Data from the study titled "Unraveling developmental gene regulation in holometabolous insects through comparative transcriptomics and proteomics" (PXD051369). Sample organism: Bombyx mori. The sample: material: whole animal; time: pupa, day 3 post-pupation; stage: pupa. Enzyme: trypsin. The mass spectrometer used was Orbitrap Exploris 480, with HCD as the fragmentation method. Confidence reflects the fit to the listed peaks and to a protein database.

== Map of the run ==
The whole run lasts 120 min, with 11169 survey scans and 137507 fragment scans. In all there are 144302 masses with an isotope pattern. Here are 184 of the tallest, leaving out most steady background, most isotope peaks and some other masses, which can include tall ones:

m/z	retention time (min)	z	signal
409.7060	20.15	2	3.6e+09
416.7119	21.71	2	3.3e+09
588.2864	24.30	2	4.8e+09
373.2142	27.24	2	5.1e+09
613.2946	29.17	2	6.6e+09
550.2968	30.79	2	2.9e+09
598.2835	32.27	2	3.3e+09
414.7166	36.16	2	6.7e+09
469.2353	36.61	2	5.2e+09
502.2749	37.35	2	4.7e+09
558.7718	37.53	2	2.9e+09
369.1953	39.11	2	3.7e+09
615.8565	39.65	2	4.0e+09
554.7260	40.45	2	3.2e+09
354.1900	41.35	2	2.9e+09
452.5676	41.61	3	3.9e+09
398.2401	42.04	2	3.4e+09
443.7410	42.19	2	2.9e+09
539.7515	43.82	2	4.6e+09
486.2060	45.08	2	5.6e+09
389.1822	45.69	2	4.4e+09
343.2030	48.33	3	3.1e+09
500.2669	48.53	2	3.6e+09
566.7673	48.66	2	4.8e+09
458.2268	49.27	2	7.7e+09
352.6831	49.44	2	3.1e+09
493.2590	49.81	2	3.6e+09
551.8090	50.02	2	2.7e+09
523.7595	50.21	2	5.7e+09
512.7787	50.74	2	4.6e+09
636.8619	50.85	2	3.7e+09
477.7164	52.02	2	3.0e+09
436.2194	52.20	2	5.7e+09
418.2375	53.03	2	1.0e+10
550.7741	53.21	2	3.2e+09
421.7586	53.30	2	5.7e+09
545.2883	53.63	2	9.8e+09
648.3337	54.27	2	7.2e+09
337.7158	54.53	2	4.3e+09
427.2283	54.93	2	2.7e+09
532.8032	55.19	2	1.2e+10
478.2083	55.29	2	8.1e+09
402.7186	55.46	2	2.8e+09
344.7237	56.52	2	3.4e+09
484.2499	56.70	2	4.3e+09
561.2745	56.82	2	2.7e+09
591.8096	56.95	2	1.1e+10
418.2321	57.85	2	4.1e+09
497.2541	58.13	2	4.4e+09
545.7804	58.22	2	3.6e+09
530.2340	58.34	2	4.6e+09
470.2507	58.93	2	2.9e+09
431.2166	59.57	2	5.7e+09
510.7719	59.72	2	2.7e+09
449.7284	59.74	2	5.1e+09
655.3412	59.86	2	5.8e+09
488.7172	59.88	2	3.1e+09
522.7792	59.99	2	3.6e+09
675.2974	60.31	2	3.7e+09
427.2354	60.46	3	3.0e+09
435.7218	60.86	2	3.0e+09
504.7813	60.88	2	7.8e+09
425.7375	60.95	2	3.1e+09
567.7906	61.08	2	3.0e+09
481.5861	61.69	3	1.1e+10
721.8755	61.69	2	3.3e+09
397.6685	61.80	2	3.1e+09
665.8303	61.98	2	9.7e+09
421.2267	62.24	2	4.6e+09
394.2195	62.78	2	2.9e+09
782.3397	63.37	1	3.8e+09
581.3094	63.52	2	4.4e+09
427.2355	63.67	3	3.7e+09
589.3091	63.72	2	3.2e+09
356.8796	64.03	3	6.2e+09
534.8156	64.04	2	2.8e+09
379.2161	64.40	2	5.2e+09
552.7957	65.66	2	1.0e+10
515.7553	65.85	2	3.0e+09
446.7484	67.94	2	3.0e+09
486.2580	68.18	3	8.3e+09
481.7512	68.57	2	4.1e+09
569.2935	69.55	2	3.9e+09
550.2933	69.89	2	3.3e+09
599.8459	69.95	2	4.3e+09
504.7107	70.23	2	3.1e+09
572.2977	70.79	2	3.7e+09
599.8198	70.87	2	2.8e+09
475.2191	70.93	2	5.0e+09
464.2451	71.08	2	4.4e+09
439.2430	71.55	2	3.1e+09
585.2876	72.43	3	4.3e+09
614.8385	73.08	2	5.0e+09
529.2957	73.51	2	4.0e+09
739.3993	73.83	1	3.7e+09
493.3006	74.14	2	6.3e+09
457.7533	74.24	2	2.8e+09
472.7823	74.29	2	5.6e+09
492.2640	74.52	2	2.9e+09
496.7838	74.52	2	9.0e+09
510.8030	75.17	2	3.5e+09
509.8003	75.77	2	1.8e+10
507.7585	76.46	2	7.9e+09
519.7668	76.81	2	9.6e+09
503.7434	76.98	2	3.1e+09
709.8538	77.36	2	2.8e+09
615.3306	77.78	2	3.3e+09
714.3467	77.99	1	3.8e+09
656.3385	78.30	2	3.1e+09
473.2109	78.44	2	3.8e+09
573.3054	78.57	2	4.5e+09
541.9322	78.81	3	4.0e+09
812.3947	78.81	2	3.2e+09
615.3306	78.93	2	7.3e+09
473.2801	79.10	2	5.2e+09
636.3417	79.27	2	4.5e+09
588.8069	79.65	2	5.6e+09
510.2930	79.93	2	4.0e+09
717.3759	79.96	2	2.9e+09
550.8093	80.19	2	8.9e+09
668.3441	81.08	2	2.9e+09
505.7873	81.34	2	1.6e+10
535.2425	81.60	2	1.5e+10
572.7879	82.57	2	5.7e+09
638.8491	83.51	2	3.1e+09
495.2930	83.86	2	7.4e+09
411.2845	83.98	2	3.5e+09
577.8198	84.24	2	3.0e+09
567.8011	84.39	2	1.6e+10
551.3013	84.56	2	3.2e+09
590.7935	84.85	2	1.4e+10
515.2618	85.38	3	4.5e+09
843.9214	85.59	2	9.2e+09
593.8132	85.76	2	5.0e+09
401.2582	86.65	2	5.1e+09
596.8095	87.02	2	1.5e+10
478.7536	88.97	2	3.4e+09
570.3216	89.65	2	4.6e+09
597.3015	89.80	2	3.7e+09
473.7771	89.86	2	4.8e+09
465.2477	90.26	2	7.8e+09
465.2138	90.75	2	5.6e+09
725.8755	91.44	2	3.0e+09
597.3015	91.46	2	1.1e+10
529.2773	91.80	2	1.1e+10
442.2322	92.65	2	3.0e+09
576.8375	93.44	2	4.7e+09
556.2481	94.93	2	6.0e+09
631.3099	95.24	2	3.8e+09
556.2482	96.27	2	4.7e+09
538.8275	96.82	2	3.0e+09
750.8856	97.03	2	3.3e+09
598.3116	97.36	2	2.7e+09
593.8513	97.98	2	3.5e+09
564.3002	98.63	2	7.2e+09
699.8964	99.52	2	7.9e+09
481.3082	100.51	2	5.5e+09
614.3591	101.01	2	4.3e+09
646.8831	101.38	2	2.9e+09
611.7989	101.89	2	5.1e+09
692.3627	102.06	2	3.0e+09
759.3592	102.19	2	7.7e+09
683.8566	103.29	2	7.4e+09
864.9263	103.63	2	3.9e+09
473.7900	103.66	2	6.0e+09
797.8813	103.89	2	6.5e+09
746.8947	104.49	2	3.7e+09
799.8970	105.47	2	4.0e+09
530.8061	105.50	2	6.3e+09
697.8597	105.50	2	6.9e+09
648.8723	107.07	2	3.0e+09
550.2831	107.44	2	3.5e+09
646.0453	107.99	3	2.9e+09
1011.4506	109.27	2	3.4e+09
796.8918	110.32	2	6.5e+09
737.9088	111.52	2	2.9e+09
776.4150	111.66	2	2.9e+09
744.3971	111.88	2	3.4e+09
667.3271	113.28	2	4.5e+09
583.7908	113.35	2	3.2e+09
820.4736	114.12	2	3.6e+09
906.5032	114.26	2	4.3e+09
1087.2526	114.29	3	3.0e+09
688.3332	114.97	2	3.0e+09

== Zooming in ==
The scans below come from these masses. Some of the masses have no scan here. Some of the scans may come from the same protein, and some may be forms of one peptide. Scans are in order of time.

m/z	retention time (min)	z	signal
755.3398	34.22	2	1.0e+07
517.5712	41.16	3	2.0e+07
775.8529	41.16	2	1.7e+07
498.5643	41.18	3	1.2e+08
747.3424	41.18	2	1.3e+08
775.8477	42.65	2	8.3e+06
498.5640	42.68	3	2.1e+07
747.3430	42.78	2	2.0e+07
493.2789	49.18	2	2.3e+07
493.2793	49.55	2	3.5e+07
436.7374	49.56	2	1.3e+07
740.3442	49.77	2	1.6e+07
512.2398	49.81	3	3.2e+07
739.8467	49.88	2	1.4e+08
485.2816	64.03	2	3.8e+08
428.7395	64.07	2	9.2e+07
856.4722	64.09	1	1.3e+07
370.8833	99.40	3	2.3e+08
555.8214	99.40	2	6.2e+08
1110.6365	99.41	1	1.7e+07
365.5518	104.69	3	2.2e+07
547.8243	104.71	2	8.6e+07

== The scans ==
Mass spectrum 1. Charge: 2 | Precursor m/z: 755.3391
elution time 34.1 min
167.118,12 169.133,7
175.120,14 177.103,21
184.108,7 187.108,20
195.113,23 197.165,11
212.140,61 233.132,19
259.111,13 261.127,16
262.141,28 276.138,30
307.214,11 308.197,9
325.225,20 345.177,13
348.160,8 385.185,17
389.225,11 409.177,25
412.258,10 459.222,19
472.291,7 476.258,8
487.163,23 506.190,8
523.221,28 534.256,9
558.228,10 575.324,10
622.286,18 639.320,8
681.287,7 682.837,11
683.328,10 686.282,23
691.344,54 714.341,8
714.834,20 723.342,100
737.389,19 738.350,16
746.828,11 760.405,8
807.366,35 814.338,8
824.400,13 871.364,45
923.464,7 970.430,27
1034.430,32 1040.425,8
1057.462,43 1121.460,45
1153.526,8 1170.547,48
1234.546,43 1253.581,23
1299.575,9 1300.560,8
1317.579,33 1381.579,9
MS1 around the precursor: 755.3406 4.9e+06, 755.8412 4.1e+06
Ions assigned: y2 +DK 262.141 | y3 +M[+15.9949] 409.177 | y4 +N 523.221 | y5 +Y 686.282 | y6 +Q 814.338 | y7 +G 871.364 | y8 +Y 1034.430 | y9 +S 1121.460 | y10 +L 1234.546 | y11 +M[+15.9949] 1381.579 | b2 +KM[+15.9949] 276.138 | b3 +L 389.225 | b4 +S 476.258 | b5 +Y 639.320 | b7 +GQ 824.400 | y3-CH4SO 345.177 | y4-CH4SO 459.222 | y4-NH3 506.190 | y9-CH4SO 1057.462 | y10-CH4SO 1170.547 | y11-CH4SO 1317.579 | b2-CH4SO 212.140 | b2-NH3 259.111 | b3-CH4SO 325.225 | b4-CH4SO 412.258 | b5-CH4SO 575.324 | b5-NH3 622.286 | b7-CH4SO 760.405 | b7-NH3 807.366 | b8-CH4SO 923.464 | b8-NH3 970.430 | b11-CH4SO 1299.575 | parent-CH4SO^2 723.342 | parent-NH3^2 746.828 | int. M[+15.9949]LS 348.160
Peptide: KM[+15.9949]LSYGQYNM[+15.9949]DK
Match probability: 0.99

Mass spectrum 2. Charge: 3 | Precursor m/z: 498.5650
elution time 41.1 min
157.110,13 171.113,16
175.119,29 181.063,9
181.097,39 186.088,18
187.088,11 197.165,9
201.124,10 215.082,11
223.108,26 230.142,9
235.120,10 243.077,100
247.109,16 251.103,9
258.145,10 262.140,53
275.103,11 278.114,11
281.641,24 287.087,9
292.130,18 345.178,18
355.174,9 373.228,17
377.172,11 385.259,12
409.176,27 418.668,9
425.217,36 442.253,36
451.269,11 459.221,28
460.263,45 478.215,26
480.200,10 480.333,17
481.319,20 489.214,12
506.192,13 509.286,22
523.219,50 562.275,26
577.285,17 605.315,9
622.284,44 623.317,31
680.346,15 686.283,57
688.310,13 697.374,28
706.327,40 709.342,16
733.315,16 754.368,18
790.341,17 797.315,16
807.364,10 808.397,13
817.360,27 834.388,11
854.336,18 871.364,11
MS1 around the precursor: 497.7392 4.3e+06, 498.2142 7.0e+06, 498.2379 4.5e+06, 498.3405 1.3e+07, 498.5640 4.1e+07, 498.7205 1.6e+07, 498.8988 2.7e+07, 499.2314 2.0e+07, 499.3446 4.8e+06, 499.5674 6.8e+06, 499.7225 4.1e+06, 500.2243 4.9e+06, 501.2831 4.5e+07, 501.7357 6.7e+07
Against scan 1, the neutral mass is about 15.99 Da lighter. The peaks in common include that scan's y2, y3, y4, y5 and y7. Shifted by that mass: scan 1's b3 to 373.228, b4 to 460.263, b7 to 808.397.
Ions assigned: y2 +DK 262.140 | y3 +M[+15.9949] 409.176 | y4 +N 523.219 | y5 +Y 686.283 | y7 +GQ 871.364 | b3 +KML 373.228 | b4 +S 460.263 | b6 +YG 680.346 | b7 +Q 808.397 | y3-CH4SO 345.178 | y4-CH4SO 459.221 | y4-NH3 506.192 | y5-CH4SO 622.284 | y6-NH3 797.315 | y7-CH4SO 807.364 | y7-NH3 854.336 | b4-H2O 442.253 | b5-H2O 605.315
Peptide: KMLSYGQYNM[+15.9949]DK
Match probability: 0.99

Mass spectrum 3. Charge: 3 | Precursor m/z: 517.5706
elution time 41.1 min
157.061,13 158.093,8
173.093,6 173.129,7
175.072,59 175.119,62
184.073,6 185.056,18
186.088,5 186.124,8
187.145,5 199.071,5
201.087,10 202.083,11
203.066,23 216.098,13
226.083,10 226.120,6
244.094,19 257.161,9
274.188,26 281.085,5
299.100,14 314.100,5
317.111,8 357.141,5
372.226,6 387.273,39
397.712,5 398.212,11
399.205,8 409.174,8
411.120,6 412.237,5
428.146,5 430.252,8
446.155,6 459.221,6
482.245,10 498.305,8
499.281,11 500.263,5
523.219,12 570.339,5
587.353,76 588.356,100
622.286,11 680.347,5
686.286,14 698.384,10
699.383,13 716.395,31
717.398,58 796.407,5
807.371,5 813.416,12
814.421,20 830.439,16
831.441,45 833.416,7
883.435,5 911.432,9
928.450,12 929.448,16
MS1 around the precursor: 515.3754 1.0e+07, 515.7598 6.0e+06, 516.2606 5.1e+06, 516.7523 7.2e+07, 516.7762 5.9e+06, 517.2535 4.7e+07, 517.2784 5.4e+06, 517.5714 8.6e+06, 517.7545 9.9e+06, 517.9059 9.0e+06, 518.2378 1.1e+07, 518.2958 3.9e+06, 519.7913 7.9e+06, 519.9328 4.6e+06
Ions assigned: y3 +M[+15.9949]DK 409.174 | y4 +N 523.219 | y5 +Y 686.286 | b3 +K[+57.0215]ML 430.252 | b5 +SY 680.347 | y4-CH4SO 459.221 | y5-CH4SO 622.286 | y7-CH4SO 807.371 | b3-H2O 412.237 | b4-NH3 500.263
Peptide: K[+57.0215]MLSYGQYNM[+15.9949]DK
Match probability: 0.30
Could also be: [+57.0215]-KMLSYGQYNM[+15.9949]DK [0.10]
These differ only in where the modification sits.

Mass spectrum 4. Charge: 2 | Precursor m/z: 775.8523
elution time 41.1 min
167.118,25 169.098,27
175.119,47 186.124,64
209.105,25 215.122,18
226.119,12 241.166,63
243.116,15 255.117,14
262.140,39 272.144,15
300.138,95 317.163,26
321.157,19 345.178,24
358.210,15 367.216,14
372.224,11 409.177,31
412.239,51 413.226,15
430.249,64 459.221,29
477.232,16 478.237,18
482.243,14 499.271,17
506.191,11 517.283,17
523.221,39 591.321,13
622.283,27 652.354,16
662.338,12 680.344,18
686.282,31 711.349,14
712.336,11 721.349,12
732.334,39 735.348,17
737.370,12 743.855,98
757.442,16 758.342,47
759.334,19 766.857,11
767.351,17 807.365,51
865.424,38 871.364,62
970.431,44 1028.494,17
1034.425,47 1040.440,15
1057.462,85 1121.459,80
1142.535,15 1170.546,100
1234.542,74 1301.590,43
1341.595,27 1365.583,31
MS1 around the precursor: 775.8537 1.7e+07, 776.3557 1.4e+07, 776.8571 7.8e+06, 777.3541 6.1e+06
Against scan 1, the neutral mass is about 41.03 Da heavier. Shared peaks include that scan's y2, y3, y4, y5, y7, y8, y9 and y10. Moved by the same mass: that scan's b2 to 317.163, b3 to 430.249, b4 to 517.283, b5 to 680.344, b7 to 865.424.
Ions assigned: y2 +DK 262.140 | y3 +M[+15.9949] 409.177 | y4 +N 523.221 | y5 +Y 686.282 | y7 +GQ 871.364 | y8 +Y 1034.425 | y9 +S 1121.459 | y10 +L 1234.542 | y11 +M 1365.583 | b1 +[+57.0215]-K 186.124 | b2 +M 317.163 | b3 +L 430.249 | b4 +S 517.283 | b5 +Y 680.344 | b6 +G 737.370 | b7 +Q 865.424 | b8 +Y 1028.494 | b9 +N 1142.535 | y3-CH4SO 345.178 | y4-CH4SO 459.221 | y4-NH3 506.191 | y5-CH4SO 622.283 | y7-CH4SO 807.365 | y8-CH4SO 970.431 | y9-CH4SO 1057.462 | y10-CH4SO 1170.546 | y11-CH4SO 1301.590 | b2-NH3 300.138 | b3-H2O 412.239 | b3-NH3 413.226 | b4-H2O 499.271 | b5-H2O 662.338 | a5 652.354 | parent-CH4SO^2 743.855 | parent-H2O^2 766.857
Peptide: [+57.0215]-KMLSYGQYNM[+15.9949]DK
Match probability: 0.55
Could also be: K[+57.0215]MLSYGQYNM[+15.9949]DK [0.30]
These differ only in where the modification sits.

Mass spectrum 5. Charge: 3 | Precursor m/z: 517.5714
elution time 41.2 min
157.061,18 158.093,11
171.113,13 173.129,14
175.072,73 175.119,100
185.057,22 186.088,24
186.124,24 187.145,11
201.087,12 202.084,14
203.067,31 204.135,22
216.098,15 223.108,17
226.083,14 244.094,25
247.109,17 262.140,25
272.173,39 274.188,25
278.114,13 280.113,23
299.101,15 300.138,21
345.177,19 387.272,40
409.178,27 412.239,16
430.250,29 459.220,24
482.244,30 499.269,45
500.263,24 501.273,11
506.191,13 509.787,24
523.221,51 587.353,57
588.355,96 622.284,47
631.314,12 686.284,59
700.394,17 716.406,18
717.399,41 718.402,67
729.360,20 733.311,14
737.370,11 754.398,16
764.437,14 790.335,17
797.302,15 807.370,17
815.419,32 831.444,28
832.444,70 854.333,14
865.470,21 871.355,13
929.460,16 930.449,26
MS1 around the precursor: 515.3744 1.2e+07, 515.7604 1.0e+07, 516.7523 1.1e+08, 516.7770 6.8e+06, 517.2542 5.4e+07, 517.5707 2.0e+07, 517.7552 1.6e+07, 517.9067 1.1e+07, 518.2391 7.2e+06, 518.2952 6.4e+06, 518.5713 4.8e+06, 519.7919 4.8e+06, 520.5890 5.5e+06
Against scan 1, the neutral mass is about 41.03 Da heavier. The peaks in common include that scan's y2, y3, y4, y5 and y7. Moved by the same mass: scan 1's b3 to 430.250.
Ions assigned: y2 +DK 262.140 | y3 +M[+15.9949] 409.178 | y4 +N 523.221 | y5 +Y 686.284 | y7 +GQ 871.355 | b3 +K[+57.0215]ML 430.250 | b6 +SYG 737.370 | y3-CH4SO 345.177 | y4-CH4SO 459.220 | y4-NH3 506.191 | y5-CH4SO 622.284 | y7-CH4SO 807.370 | y7-NH3 854.333 | b2-NH3 300.138 | b3-H2O 412.239 | b4-H2O 499.269
Peptide: K[+57.0215]MLSYGQYNM[+15.9949]DK
Match probability: 0.60
Could also be: [+57.0215]-KMLSYGQYNM[+15.9949]DK [0.25]
These differ only in where the modification sits.

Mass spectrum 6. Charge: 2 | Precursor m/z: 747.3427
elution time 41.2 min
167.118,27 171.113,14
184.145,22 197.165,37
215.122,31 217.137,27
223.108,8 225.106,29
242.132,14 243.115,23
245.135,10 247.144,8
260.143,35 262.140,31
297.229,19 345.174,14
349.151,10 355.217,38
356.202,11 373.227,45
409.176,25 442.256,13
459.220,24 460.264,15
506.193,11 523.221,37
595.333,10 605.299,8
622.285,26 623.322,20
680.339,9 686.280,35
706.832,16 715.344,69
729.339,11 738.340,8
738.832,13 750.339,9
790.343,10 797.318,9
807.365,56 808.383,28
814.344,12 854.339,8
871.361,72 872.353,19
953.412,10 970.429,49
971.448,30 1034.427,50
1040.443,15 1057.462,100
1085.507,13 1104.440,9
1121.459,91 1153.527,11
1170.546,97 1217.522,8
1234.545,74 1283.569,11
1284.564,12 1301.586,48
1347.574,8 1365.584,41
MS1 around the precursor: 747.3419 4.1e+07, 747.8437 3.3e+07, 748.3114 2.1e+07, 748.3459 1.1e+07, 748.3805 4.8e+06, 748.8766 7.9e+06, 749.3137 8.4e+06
Same neutral mass as scan 2, at another charge and at about the same time. Shared peaks include scan 2's b3, b4, b6, y2, y3, y4, y5 and y7.
Ions assigned: y2 +DK 262.140 | y3 +M[+15.9949] 409.176 | y4 +N 523.221 | y5 +Y 686.280 | y6 +Q 814.344 | y7 +G 871.361 | y8 +Y 1034.427 | y9 +S 1121.459 | y10 +L 1234.545 | y11 +M 1365.584 | b2 +KM 260.143 | b3 +L 373.227 | b4 +S 460.264 | b5 +Y 623.322 | b6 +G 680.339 | b9 +QYN 1085.507 | b11 +M[+15.9949]D 1347.574 | y4-CH4SO 459.220 | y4-NH3 506.193 | y5-CH4SO 622.285 | y6-CH4SO 750.339 | y6-NH3 797.318 | y7-CH4SO 807.365 | y7-NH3 854.339 | y8-CH4SO 970.429 | y9-CH4SO 1057.462 | y9-NH3 1104.440 | y10-CH4SO 1170.546 | y10-NH3 1217.522 | y11-CH4SO 1301.586 | b2-H2O 242.132 | b2-NH3 243.115 | b3-H2O 355.217 | b3-NH3 356.202 | b11-CH4SO 1283.569 | parent-CH4SO^2 715.344 | parent-H2O^2 738.340 | parent-NH3^2 738.832 | int. YGQ 349.151 | b11-CH4SO+i 1284.564
Peptide: KMLSYGQYNM[+15.9949]DK
Match probability: 0.99

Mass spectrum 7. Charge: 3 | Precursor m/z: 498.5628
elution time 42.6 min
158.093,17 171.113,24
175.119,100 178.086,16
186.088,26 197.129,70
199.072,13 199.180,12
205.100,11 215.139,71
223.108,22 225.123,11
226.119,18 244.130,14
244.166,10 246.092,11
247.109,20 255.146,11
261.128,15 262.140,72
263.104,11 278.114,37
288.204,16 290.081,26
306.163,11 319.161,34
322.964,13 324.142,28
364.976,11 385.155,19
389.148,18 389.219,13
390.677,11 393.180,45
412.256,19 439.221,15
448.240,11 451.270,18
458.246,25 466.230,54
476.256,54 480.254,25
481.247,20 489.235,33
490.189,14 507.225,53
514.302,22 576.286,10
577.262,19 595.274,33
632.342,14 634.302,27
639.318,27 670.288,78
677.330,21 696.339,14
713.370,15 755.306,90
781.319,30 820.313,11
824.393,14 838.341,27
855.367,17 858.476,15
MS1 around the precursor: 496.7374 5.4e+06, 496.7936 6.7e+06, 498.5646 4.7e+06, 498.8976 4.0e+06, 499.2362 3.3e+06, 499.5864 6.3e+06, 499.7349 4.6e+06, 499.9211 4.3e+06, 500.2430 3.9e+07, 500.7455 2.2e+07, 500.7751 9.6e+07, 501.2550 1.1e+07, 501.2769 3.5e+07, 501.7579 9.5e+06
Relative to scan 1, the neutral mass is about 16.00 Da lighter. The peaks in common include scan 1's b3, b4, b5, b7 and y2. Shifted by that mass: scan 1's y3 to 393.180, y4 to 507.225, y5 to 670.288, y7 to 855.367.
Ions assigned: y2 +DK 262.140 | y3 +M 393.180 | y4 +N 507.225 | y5 +Y 670.288 | y7 +GQ 855.367 | b3 +KM[+15.9949]L 389.219 | b4 +S 476.256 | b5 +Y 639.318 | b6 +G 696.339 | b7 +Q 824.393 | y2-H2O 244.130 | y6-NH3 781.319 | y7-NH3 838.341 | b4-CH4SO 412.256 | b4-H2O 458.246 | b6-CH4SO 632.342
Peptide: KM[+15.9949]LSYGQYNMDK
Match probability: 0.99

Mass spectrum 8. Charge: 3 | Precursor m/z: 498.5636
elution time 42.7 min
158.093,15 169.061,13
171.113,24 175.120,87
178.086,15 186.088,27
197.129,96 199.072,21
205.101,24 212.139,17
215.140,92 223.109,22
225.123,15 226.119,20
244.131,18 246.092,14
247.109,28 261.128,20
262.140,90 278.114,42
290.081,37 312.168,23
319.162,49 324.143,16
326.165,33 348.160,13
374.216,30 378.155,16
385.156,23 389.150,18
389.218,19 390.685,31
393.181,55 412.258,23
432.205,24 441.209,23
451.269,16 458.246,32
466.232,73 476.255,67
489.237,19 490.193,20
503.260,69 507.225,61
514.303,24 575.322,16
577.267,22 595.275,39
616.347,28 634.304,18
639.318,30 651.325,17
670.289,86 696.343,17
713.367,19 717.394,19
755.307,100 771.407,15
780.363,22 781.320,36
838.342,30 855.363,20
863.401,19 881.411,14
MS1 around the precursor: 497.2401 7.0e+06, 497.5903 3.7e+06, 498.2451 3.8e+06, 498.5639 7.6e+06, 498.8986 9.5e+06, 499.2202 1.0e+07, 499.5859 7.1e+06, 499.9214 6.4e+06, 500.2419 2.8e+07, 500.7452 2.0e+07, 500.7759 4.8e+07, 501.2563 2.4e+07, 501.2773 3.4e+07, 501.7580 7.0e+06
Same precursor as scan 7 and at about the same time. Recurring here: that scan's b4, b5, b6, y2, y3, y4, y5 and y7.
Ions assigned: y2 +DK 262.140 | y3 +M 393.181 | y4 +N 507.225 | y5 +Y 670.289 | y7 +GQ 855.363 | b4 476.255 | b5 +Y 639.318 | b6 +G 696.343 | y2-H2O 244.131 | y4-NH3 490.193 | y6-NH3 781.320 | y7-NH3 838.342 | b2-CH4SO 212.139 | b4-CH4SO 412.258 | b4-H2O 458.246 | b5-CH4SO 575.322 | int. M[+15.9949]LS 348.160
Peptide: KM[+15.9949]LSYGQYNMDK
Match probability: 0.99

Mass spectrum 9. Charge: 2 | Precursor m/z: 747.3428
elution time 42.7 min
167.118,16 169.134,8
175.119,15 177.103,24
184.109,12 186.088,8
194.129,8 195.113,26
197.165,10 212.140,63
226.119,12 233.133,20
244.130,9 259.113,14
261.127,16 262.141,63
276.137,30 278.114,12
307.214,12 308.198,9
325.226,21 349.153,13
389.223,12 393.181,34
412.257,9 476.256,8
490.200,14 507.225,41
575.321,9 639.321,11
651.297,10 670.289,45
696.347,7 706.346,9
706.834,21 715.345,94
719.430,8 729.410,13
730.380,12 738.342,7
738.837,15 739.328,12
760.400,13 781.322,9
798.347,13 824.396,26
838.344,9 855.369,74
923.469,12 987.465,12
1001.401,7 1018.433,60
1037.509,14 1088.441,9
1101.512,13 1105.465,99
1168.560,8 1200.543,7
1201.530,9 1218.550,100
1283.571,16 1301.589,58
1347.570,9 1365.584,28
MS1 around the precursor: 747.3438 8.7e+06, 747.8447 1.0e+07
The same precursor as scan 6. A modification may sit on another residue here, which would move the fragments between the two sites. Shared peaks include scan 6's b11, y2 and y11.
Ions assigned: y2 +DK 262.141 | y3 +M 393.181 | y4 +N 507.225 | y5 +Y 670.289 | y6 +Q 798.347 | y7 +G 855.369 | y8 +Y 1018.433 | y9 +S 1105.465 | y10 +L 1218.550 | y11 +M[+15.9949] 1365.584 | b2 +KM[+15.9949] 276.137 | b3 +L 389.223 | b4 +S 476.256 | b5 +Y 639.321 | b6 +G 696.347 | b7 +Q 824.396 | b8 +Y 987.465 | b9 +N 1101.512 | b11 +MD 1347.570 | y2-H2O 244.130 | y4-NH3 490.200 | y6-NH3 781.322 | y7-NH3 838.344 | y8-NH3 1001.401 | y9-NH3 1088.441 | y10-H2O 1200.543 | y10-NH3 1201.530 | y11-CH4SO 1301.589 | b2-CH4SO 212.140 | b2-NH3 259.113 | b3-CH4SO 325.226 | b4-CH4SO 412.257 | b5-CH4SO 575.321 | b7-CH4SO 760.400 | b8-CH4SO 923.469 | b9-CH4SO 1037.509 | b11-CH4SO 1283.571 | parent-CH4SO^2 715.345 | parent-H2O^2 738.342 | parent-NH3^2 738.837 | int. GQ 186.088 | int. M[+15.9949]L-CO 233.133 | int. M[+15.9949]L 261.127 | int. YN 278.114 | int. YGQ 349.153
Peptide: KM[+15.9949]LSYGQYNMDK
Match probability: 0.99

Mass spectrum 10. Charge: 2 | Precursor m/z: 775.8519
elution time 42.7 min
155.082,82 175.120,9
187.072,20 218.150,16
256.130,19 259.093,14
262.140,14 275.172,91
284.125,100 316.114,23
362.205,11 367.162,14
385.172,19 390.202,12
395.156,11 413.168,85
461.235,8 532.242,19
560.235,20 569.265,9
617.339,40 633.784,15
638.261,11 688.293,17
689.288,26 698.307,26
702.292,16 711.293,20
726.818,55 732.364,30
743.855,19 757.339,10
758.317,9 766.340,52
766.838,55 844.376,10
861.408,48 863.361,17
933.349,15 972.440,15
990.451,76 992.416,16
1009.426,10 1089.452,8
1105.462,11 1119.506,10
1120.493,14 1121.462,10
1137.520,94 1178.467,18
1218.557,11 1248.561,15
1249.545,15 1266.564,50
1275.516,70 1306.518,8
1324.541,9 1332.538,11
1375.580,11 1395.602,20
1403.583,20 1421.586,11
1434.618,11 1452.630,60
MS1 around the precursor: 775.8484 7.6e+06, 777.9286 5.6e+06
Ions assigned: y2 +AK 218.150 | y3 +G 275.172 | y4 +D 390.202 | y5 +A 461.235 | y6 +R 617.339 | y7 +D 732.364 | y8 +E 861.408 | y9 +E 990.451 | y10 +F 1137.520 | y10^2 569.265 | y11 +E 1266.564 | y11^2 633.784 | y12 +E 1395.602 | y12^2 698.307 | y13 +G 1452.630 | y13^2 726.818 | b2 +PG 155.082 | b3 +E 284.125 | b4 +E 413.168 | b5 +F 560.235 | b8 +EED 933.349 | b9 +R 1089.452 | b11 +AD 1275.516 | b11^2 638.261 | b12 +G 1332.538 | b13 +A 1403.583 | b13^2 702.292 | y8-NH3 844.376 | y9-H2O 972.440 | y10-H2O 1119.506 | y10-NH3 1120.493 | y11-H2O 1248.561 | y11-NH3 1249.545 | y13-H2O 1434.618 | b4-H2O 395.156 | a3 256.130 | a4 385.172 | a5 532.242 | a13 1375.580 | parent-H2O^2 766.340 | parent-NH3^2 766.838 | int. GE 187.072 | int. EE 259.093 | int. GEE 316.114
Peptide: PGEEFEEDRADGAK selected as M+1
Match probability: 0.90

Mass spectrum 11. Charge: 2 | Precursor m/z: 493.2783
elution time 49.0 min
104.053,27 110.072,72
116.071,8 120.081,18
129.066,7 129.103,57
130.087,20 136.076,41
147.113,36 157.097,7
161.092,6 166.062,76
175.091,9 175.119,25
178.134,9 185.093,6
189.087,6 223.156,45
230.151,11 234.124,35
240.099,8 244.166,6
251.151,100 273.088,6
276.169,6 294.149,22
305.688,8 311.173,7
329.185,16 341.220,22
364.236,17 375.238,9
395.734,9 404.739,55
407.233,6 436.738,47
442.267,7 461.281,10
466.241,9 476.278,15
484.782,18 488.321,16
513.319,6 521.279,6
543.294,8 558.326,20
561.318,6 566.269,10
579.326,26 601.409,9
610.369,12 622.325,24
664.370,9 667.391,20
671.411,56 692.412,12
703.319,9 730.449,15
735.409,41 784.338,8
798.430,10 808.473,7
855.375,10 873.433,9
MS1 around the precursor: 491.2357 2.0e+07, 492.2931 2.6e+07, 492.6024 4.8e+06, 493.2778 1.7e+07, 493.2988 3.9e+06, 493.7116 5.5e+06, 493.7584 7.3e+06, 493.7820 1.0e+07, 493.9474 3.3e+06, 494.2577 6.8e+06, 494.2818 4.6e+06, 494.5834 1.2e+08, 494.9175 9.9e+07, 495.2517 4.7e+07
Ions assigned: y1 +K 147.113 | y2 +M[+15.9949] 294.149 | y3 +L 407.233 | y4 +N 521.279 | y5 +T 622.325 | y6 +L 735.409 | y7^2 +H 436.738 | b2 +IH 251.151 | b3 +L 364.236 | b5 +TN 579.326 | b6 +L 692.412 | y1-H2O 129.103 | y1-NH3 130.087 | y2-CH4SO 230.151 | y5-CH4SO 558.326 | y6-CH4SO 671.411 | y7-CH4SO 808.473 | y7-CH4SO^2 404.739 | b5-H2O 561.318 | a2 223.156 | parent-CH4SO^2 461.281 | int. LTN-H2O 311.173 | int. LTN 329.185 | int. LTNL 442.267 | int. HLTN 466.241 | Imm-M 104.053 | Imm-H 110.072
Peptide: IHLTNLM[+15.9949]K
Match probability: 0.99

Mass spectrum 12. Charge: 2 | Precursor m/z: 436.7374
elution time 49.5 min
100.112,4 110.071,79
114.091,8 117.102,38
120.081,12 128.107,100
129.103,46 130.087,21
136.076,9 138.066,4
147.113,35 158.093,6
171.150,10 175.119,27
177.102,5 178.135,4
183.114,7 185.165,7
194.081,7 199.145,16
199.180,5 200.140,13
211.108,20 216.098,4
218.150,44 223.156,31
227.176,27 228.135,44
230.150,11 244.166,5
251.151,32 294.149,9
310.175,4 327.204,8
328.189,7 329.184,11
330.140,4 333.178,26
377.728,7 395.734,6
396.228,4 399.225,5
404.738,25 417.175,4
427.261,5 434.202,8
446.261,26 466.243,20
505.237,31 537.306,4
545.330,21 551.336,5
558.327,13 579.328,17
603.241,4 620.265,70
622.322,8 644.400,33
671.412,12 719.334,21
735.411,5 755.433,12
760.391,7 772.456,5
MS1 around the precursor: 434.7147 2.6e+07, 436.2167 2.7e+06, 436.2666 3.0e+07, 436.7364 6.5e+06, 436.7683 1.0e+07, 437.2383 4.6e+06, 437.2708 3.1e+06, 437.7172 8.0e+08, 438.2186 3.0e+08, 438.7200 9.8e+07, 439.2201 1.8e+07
Compared with scan 11, this peptide measures about 113.08 Da lighter. Recurring here: that scan's y1, y2, y5 and y6. Shifted by that mass: scan 11's b3 to 251.151 (b2 here), b5 to 466.243 (b4 here), b6 to 579.328 (b5 here).
Ions assigned: y1 +K 147.113 | y2 +M[+15.9949] 294.149 | y5 +TNL 622.322 | y6 +L 735.411 | b2 +HL 251.151 | b4 +TN 466.243 | b5 +L 579.328 | y1-H2O 129.103 | y1-NH3 130.087 | y2-CH4SO 230.150 | y5-CH4SO 558.327 | y6-CH4SO 671.412 | a2 223.156 | a5 551.336 | parent-CH4SO^2 404.738 | int. LTN 329.184 | Imm-H 110.071
Peptide: HLTNLM[+15.9949]K
Match probability: 0.99

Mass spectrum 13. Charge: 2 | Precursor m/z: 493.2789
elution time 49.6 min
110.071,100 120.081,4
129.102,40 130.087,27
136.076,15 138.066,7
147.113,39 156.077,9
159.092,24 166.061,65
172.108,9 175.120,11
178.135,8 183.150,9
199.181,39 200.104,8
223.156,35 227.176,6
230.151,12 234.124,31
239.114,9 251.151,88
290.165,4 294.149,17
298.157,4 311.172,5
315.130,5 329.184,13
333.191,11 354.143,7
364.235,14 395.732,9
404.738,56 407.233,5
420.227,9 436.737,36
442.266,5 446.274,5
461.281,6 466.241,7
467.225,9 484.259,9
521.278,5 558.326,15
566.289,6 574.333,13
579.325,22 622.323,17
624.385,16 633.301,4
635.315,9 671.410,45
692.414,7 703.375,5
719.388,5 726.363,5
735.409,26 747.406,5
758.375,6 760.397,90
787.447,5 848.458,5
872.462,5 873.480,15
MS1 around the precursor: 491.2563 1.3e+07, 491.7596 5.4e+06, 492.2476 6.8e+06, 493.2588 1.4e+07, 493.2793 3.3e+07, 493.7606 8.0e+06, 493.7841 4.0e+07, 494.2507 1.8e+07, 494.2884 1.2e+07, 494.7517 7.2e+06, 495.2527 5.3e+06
Same precursor as scan 11. Recurring here: that scan's b6, y1, y2, y3, y4, y5, y6 and y7^2.
Ions assigned: y1 +K 147.113 | y2 +M[+15.9949] 294.149 | y3 +L 407.233 | y4 +N 521.278 | y5 +T 622.323 | y6 +L 735.409 | y7 +H 872.462 | y7^2 436.737 | b2 +IH 251.151 | b3 +L 364.235 | b5 +TN 579.325 | b5^2 290.165 | b6 +L 692.414 | b7^2 +M[+15.9949] 420.227 | y1-H2O 129.102 | y1-NH3 130.087 | y2-CH4SO 230.151 | y5-CH4SO 558.326 | y6-CH4SO 671.410 | y7-CH4SO^2 404.738 | a2 223.156 | parent-CH4SO^2 461.281 | int. LTN-H2O 311.172 | int. LTN 329.184 | int. LTNL 442.266 | int. HLTN 466.241 | Imm-H 110.071
Peptide: IHLTNLM[+15.9949]K
Match probability: 0.99

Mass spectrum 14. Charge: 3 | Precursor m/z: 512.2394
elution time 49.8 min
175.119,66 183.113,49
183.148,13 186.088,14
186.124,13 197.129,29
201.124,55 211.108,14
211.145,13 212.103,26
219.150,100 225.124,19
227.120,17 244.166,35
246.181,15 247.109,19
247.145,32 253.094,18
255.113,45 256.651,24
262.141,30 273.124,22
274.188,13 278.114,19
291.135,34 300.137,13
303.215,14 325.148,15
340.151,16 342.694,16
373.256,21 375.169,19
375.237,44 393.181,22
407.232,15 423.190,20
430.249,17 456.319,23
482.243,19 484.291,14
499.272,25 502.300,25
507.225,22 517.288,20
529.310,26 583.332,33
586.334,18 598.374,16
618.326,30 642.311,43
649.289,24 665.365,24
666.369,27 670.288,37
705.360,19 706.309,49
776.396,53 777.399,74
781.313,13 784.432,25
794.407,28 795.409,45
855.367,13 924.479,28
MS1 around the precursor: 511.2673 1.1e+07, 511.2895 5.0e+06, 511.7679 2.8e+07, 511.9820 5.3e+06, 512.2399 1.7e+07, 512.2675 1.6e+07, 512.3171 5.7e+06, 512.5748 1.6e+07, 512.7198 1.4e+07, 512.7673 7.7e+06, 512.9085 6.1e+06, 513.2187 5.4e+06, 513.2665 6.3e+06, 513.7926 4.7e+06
Ions assigned: y2 +DK 262.141 | y3 +M 393.181 | y4 +N 507.225 | y5 +Y 670.288 | y7 +GQ 855.367 | b3 +K[+57.0215]ML 430.249 | y3-H2O 375.169 | y6-NH3 781.313 | b2-NH3 300.137 | b4-H2O 499.272
Peptide: K[+57.0215]MLSYGQYNMDK
Match probability: 0.30
Could also be: [+57.0215]-KMLSYGQYNMDK [0.10]
These differ only in where the modification sits.

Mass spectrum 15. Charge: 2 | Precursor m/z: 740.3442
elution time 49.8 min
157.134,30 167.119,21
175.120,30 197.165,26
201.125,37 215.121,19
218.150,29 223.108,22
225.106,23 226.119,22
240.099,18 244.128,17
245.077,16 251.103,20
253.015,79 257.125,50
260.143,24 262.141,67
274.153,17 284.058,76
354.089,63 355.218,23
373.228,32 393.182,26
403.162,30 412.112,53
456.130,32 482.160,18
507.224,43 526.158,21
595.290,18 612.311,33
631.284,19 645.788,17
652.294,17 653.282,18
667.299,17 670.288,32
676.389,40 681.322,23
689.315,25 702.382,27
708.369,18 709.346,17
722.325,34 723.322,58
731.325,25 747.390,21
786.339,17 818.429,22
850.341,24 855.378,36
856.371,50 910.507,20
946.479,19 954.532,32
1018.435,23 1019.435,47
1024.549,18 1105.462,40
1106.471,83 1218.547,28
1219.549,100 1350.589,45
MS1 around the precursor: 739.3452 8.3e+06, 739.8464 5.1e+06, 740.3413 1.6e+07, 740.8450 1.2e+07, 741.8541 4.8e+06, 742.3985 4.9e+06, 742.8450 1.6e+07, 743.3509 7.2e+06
Ions assigned: y2 +DK 262.141 | y3 +M 393.182 | y4 +N 507.224 | y5 +Y 670.288 | y8 +YGQ 1018.435 | y9 +S 1105.462 | y10 +L 1218.547 | b2 +KM 260.143 | b3 +L 373.228 | y2-H2O 244.128 | b3-H2O 355.218 | y8+i 1019.435 | y9+i 1106.471 | y10+i 1219.549
Peptide: KMLSYGQYNMDK selected as M+2
Match probability: 0.90

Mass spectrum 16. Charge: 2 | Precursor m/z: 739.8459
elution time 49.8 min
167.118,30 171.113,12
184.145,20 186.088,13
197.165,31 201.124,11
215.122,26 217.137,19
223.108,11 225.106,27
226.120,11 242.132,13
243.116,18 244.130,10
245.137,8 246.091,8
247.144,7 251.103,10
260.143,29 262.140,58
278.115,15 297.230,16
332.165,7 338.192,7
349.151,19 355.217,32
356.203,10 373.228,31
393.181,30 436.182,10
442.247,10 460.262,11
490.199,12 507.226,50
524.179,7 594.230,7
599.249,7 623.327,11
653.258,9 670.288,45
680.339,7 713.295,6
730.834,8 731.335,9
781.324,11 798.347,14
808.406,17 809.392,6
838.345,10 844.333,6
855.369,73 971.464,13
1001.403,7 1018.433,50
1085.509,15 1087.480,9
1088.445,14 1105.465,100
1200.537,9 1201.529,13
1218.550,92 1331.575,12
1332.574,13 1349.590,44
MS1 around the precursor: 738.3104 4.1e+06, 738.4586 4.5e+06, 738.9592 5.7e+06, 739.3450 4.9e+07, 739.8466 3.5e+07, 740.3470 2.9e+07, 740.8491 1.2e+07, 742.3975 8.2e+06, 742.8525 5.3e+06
Ions assigned: y2 +DK 262.140 | y3 +M 393.181 | y4 +N 507.226 | y5 +Y 670.288 | y6 +Q 798.347 | y7 +G 855.369 | y8 +Y 1018.433 | y9 +S 1105.465 | y10 +L 1218.550 | y11 +M 1349.590 | b2 +KM 260.143 | b3 +L 373.228 | b4 +S 460.262 | b5 +Y 623.327 | b6 +G 680.339 | b7 +Q 808.406 | b8 +Y 971.464 | b9 +N 1085.509 | b11 +MD 1331.575 | y2-H2O 244.130 | y4-NH3 490.199 | y5-NH3 653.258 | y6-NH3 781.324 | y7-NH3 838.345 | y8-NH3 1001.403 | y9-NH3 1088.445 | y10-H2O 1200.537 | y10-NH3 1201.529 | y11-NH3 1332.574 | b2-H2O 242.132 | b2-NH3 243.116 | b3-H2O 355.217 | b3-NH3 356.203 | b4-H2O 442.247 | b6-NH3^2 332.165 | parent-NH3^2 730.834 | int. GQ 186.088 | int. LS 201.124 | int. SY-CO 223.108 | int. NM 246.091 | int. SY 251.103 | int. YN 278.115 | int. YGQ 349.151 | int. SYGQ 436.182 | int. YNMD 524.179 | parent-NH3^2+i 731.335
Peptide: KMLSYGQYNMDK selected as M+1
Match probability: 0.99

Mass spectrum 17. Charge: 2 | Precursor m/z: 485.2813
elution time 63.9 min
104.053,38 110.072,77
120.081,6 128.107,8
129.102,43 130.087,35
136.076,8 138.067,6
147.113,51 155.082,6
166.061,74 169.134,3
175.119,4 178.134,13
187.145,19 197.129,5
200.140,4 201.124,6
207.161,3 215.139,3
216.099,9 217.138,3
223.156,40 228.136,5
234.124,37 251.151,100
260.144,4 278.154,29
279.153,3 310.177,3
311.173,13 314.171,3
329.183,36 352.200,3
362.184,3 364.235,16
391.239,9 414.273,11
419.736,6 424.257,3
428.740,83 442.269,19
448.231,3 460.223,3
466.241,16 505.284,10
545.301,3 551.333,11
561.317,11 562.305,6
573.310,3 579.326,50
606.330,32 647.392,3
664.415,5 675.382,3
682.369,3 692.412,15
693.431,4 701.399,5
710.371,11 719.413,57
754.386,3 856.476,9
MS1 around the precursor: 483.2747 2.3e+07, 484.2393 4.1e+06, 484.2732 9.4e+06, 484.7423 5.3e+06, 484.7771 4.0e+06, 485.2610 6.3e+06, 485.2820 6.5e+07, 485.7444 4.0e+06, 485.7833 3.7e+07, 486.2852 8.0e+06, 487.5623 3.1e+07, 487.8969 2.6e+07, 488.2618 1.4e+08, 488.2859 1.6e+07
Compared with scan 11, the neutral mass is about 15.99 Da lighter. Shared peaks include scan 11's b2, b3, b5, b6 and y1. Moved by the same mass: scan 11's y2 to 278.154, y3 to 391.239, y4 to 505.284, y5 to 606.330, y6 to 719.413.
Ions assigned: y1 +K 147.113 | y2 +M 278.154 | y3 +L 391.239 | y4 +N 505.284 | y5 +T 606.330 | y6 +L 719.413 | y7 +H 856.476 | y7^2 428.740 | b2 +IH 251.151 | b3 +L 364.235 | b5 +TN 579.326 | b6 +L 692.412 | y1-H2O 129.102 | y1-NH3 130.087 | y2-H2O 260.144 | y6-H2O 701.399 | y7-H2O^2 419.736 | b5-H2O 561.317 | b5-NH3 562.305 | b6-NH3 675.382 | a2 223.156 | a5 551.333 | a6 664.415 | int. LT-CO 187.145 | int. LT-H2O 197.129 | int. NL-CO 200.140 | int. LT 215.139 | int. TN 216.099 | int. NL 228.136 | int. LTN-H2O 311.173 | int. LTN 329.183 | int. HLT 352.200 | int. LTNL 442.269 | int. TNLM 460.223 | int. HLTN 466.241 | Imm-M 104.053 | Imm-H 110.072
Peptide: IHLTNLMK
Match probability: 0.99

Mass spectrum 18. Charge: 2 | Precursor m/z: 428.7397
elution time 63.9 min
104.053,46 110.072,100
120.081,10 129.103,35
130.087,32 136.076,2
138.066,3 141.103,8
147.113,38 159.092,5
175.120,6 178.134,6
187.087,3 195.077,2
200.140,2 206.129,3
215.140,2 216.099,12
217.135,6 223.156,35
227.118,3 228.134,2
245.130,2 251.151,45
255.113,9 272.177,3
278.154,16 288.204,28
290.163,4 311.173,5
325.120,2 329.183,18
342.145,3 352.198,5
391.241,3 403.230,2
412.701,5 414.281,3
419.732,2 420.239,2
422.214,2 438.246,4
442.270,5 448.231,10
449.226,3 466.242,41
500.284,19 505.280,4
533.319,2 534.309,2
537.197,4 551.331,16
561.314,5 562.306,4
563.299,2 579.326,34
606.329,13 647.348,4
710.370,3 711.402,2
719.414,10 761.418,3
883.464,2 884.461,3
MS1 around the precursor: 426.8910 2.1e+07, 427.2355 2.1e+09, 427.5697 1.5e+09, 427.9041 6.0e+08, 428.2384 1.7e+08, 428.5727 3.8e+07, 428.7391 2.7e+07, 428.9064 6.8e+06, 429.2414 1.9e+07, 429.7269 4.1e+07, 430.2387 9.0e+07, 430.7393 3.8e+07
Compared with scan 12, the neutral mass is about 16.00 Da lighter. Recurring here: scan 12's b2, b4, b5 and y1. Shifted by that mass: that scan's y2 to 278.154, y5 to 606.329, y6 to 719.414.
Ions assigned: y1 +K 147.113 | y2 +M 278.154 | y3 +L 391.241 | y4 +N 505.280 | y5 +T 606.329 | y6 +L 719.414 | b2 +HL 251.151 | b3 +T 352.198 | b4 +N 466.242 | b5 +L 579.326 | b6 +M 710.370 | y1-H2O 129.103 | y1-NH3 130.087 | b4-H2O 448.231 | b5-H2O 561.314 | a2 223.156 | a4 438.246 | a5 551.331 | parent-H2O^2 419.732 | int. NL-CO 200.140 | int. LT 215.140 | int. TN 216.099 | int. NL 228.134 | int. LM 245.130 | int. LTN-H2O 311.173 | int. LTN 329.183 | int. LTNL 442.270 | Imm-M 104.053 | Imm-H 110.072
Peptide: HLTNLMK
Match probability: 0.99

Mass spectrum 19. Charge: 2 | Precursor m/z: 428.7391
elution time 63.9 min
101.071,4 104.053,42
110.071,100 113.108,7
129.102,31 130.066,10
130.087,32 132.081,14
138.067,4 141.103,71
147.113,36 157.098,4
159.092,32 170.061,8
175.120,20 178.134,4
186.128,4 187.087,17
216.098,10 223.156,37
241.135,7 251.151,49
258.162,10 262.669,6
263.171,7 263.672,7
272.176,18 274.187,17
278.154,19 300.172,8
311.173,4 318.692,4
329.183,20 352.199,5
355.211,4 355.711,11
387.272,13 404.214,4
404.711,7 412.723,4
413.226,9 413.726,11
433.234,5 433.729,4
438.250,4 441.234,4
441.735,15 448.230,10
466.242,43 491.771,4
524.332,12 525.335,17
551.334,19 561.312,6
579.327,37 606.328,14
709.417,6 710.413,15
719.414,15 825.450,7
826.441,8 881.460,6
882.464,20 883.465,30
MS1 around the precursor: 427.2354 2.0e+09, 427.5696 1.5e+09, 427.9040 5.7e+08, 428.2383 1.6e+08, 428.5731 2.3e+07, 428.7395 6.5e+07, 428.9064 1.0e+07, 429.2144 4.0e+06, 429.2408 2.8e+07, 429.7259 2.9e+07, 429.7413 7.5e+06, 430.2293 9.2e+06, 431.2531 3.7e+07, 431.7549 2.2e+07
Same precursor as scan 18 and at about the same time. Recurring here: scan 18's b2, b3, b4, b5, y1, y2, y5 and y6.
Ions assigned: y1 +K 147.113 | y2 +M 278.154 | y5 +TNL 606.328 | y6 +L 719.414 | b2 +HL 251.151 | b3 +T 352.199 | b4 +N 466.242 | b5 +L 579.327 | y1-H2O 129.102 | y1-NH3 130.087 | b4-H2O 448.230 | b5-H2O 561.312 | a2 223.156 | a4 438.250 | a5 551.334 | int. TN 216.098 | int. LTN-H2O 311.173 | int. LTN 329.183 | Imm-M 104.053 | Imm-H 110.071
Peptide: HLTNLMK
Match probability: 0.99

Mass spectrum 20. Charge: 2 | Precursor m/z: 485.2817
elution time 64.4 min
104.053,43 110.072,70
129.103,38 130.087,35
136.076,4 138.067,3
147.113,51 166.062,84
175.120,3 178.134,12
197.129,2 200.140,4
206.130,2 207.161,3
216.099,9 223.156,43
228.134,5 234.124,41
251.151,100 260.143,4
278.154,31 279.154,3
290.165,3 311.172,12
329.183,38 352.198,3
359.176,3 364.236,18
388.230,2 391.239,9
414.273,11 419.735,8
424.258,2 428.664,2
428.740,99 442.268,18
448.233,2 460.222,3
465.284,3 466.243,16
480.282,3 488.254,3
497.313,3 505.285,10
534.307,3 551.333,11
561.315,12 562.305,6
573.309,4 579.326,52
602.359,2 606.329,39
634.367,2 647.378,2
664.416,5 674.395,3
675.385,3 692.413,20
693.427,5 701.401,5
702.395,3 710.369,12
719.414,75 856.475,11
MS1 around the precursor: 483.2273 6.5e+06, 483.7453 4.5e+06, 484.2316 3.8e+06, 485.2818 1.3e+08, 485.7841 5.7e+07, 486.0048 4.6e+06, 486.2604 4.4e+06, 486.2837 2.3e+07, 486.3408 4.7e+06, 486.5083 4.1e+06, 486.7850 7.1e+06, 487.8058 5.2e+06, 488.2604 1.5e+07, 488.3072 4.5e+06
The same precursor as scan 17. The peaks in common include scan 17's y1, y2, y3, y4, y5, y6, y7 and y7^2.
Ions assigned: y1 +K 147.113 | y2 +M 278.154 | y3 +L 391.239 | y4 +N 505.285 | y5 +T 606.329 | y6 +L 719.414 | y7 +H 856.475 | y7^2 428.740 | b2 +IH 251.151 | b3 +L 364.236 | b4 +T 465.284 | b5 +N 579.326 | b5^2 290.165 | b6 +L 692.413 | y1-H2O 129.103 | y1-NH3 130.087 | y2-H2O 260.143 | y4-NH3 488.254 | y6-H2O 701.401 | y6-NH3 702.395 | y7-H2O^2 419.735 | b5-H2O 561.315 | b5-NH3 562.305 | b6-H2O 674.395 | b6-NH3 675.385 | a2 223.156 | a5 551.333 | a6 664.416 | int. NL-CO 200.140 | int. TN 216.099 | int. NL 228.134 | int. LTN-H2O 311.172 | int. LTN 329.183 | int. HLT 352.198 | int. NLM 359.176 | int. LTNL 442.268 | int. TNLM 460.222 | int. HLTN 466.243 | Imm-M 104.053 | Imm-H 110.072
Peptide: IHLTNLMK
Match probability: 0.99

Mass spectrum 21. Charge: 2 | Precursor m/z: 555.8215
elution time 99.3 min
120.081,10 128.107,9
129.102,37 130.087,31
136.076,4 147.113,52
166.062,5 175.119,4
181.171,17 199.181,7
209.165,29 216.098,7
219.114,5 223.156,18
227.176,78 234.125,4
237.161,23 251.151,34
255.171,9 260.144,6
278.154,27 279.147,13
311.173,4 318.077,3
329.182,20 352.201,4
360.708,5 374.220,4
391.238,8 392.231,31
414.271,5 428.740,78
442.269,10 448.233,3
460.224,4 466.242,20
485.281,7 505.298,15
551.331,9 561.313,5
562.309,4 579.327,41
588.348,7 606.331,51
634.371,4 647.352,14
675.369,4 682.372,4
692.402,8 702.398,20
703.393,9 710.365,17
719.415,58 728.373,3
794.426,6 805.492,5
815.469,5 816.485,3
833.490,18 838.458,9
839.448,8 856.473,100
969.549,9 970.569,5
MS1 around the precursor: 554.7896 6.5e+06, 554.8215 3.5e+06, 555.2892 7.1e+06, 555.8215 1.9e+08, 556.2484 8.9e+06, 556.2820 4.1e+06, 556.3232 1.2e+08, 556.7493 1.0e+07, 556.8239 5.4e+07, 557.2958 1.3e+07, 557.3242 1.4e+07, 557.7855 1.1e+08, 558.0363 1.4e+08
Compared with scan 20, the neutral mass is about 141.08 Da heavier. The peaks in common include that scan's y1, y2, y3, y5, y6, y7 and y7^2. Moved by the same mass, divided by the ion's charge: scan 20's b2 to 392.231 (b3 here), b5^2 to 360.708 (b6^2 here), b6 to 833.490 (b7 here).
Ions assigned: y1 +K 147.113 | y2 +M 278.154 | y3 +L 391.238 | y5 +TN 606.331 | y6 +L 719.415 | y7 +H 856.473 | y7^2 428.740 | y8 +I 969.549 | y8^2 485.281 | b2 +[+42.0106]-VI 255.171 | b3 +H 392.231 | b6^2 +LTN 360.708 | b7 +L 833.490 | y1-H2O 129.102 | y1-NH3 130.087 | y2-H2O 260.144 | y7-H2O 838.458 | y7-NH3 839.448 | b2-H2O 237.161 | b3-H2O 374.220 | b5-H2O 588.348 | b6-H2O 702.398 | a2 227.176 | a7 805.492 | int. TN 216.098 | int. IH-CO 223.156 | int. IH 251.151 | int. LTN-H2O 311.173 | int. LTN 329.182 | int. HLT 352.201 | int. LTNL 442.269 | int. TNLM 460.224 | int. HLTN 466.242
Peptide: [+42.0106]-VIHLTNLMK
Match probability: 0.85

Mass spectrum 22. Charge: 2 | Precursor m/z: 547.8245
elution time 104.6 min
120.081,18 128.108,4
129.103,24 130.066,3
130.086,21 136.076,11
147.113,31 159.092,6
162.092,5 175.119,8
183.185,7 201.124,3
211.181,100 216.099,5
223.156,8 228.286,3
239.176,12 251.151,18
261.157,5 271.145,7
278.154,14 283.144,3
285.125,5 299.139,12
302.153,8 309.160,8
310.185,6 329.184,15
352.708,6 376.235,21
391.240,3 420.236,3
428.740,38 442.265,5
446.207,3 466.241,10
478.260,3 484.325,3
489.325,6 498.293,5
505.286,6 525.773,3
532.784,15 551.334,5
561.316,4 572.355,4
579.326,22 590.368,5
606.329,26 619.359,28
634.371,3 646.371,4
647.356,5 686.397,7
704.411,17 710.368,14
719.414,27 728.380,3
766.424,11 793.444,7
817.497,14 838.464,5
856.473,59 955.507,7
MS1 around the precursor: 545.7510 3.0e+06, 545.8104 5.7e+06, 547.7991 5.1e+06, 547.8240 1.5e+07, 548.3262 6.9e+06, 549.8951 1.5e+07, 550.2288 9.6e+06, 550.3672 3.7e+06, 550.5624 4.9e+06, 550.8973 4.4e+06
Relative to scan 21, this peptide measures about 15.99 Da lighter. The peaks in common include that scan's y1, y2, y3, y5, y6, y7 and y7^2. Shifted by that mass, divided by the ion's charge: that scan's b2 to 239.176, b3 to 376.235, b6^2 to 352.708, b7 to 817.497.
Ions assigned: y1 +K 147.113 | y2 +M 278.154 | y3 +L 391.240 | y4 +N 505.286 | y5 +T 606.329 | y6 +L 719.414 | y7 +H 856.473 | y7^2 428.740 | b2 +[+26.0157]-VI 239.176 | b3 +H 376.235 | b4 +L 489.325 | b5 +T 590.368 | b6 +N 704.411 | b6^2 352.708 | b7 +L 817.497 | y1-H2O 129.103 | y1-NH3 130.086 | y7-H2O 838.464 | b5-H2O 572.355 | b6-H2O 686.397 | a2 211.181 | int. TN 216.099 | int. IH-CO 223.156 | int. IH 251.151 | int. LTN 329.184 | int. LTNL 442.265 | int. HLTN 466.241
Peptide: [+26.0157]-VIHLTNLMK
Match probability: 0.75

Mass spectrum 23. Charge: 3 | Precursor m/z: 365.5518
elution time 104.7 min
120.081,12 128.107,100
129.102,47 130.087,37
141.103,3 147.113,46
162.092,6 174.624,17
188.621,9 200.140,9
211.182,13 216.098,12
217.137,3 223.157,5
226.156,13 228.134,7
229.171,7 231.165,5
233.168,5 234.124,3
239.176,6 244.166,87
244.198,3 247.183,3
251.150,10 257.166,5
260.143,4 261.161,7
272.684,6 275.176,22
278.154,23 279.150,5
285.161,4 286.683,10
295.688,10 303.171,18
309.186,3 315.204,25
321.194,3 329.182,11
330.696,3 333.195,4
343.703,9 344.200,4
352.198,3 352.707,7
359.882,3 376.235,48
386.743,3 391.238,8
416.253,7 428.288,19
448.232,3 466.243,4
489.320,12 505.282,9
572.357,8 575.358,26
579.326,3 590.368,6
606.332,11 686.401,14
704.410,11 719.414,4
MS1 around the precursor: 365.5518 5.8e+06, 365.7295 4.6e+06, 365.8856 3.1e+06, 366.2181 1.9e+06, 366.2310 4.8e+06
Compared with scan 21, this peptide measures about 15.99 Da lighter. Recurring here: that scan's y1, y2, y3, y5 and y6. Shifted by that mass, divided by the ion's charge: scan 21's b2 to 239.176, b3 to 376.235, b6^2 to 352.707.
Ions assigned: y1 +K 147.113 | y2 +M 278.154 | y3 +L 391.238 | y4 +N 505.282 | y5 +T 606.332 | y6 +L 719.414 | b2 +[+26.0157]-VI 239.176 | b3 +H 376.235 | b3^2 188.621 | b4 +L 489.320 | b5 +T 590.368 | b5^2 295.688 | b6 +N 704.410 | b6^2 352.707 | y1-H2O 129.102 | y1-NH3 130.087 | y2-H2O 260.143 | b5-H2O 572.357 | b5-H2O^2 286.683 | b6-H2O 686.401 | b6-H2O^2 343.703 | a2 211.182 | int. LTN 329.182 | int. HLT 352.198 | int. HLTN 466.243
Peptide: [+26.0157]-VIHLTNLMK
Match probability: 0.90

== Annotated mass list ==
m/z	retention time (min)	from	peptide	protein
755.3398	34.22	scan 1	KM[+15.9949]LSYGQYNM[+15.9949]DK	SP1
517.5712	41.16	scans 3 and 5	K[+57.0215]MLSYGQYNM[+15.9949]DK (site uncertain)	SP1
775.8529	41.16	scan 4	[+57.0215]-KMLSYGQYNM[+15.9949]DK (site uncertain)	SP1
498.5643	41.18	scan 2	KMLSYGQYNM[+15.9949]DK	SP1
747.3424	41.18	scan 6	KMLSYGQYNM[+15.9949]DK	SP1
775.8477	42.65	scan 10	PGEEFEEDRADGAK selected as M+1	-
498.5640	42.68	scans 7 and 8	KM[+15.9949]LSYGQYNMDK	SP1
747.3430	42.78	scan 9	KM[+15.9949]LSYGQYNMDK	SP1
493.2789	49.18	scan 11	IHLTNLM[+15.9949]K	SP1
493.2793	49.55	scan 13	IHLTNLM[+15.9949]K	SP1
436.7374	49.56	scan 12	HLTNLM[+15.9949]K	SP1
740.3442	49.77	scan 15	KMLSYGQYNMDK selected as M+2	SP1
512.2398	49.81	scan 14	K[+57.0215]MLSYGQYNMDK (only a guess)	SP1, if the peptide is right
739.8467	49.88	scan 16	KMLSYGQYNMDK selected as M+1	SP1
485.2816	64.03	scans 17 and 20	IHLTNLMK	SP1
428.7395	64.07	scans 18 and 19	HLTNLMK	SP1
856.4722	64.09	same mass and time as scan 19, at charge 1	HLTNLMK	SP1
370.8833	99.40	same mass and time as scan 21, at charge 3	[+42.0106]-VIHLTNLMK	SP1
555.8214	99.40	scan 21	[+42.0106]-VIHLTNLMK	SP1
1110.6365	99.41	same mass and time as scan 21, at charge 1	[+42.0106]-VIHLTNLMK	SP1
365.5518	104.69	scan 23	[+26.0157]-VIHLTNLMK	SP1
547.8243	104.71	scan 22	[+26.0157]-VIHLTNLMK (uncertain)	SP1, if the peptide is right

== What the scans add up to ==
- Scans 1, 2, 4, 5, 6, 7, 8, 9, 11, 12, 13, 15, 16, 17, 18, 19, 20, 21 and 23: 4 peptides of Sex-specific storage-protein 1 (SP1, P09179). These scans cover residues 389-409 of its 747 residues. Scans 3, 14 and 22 may belong here too.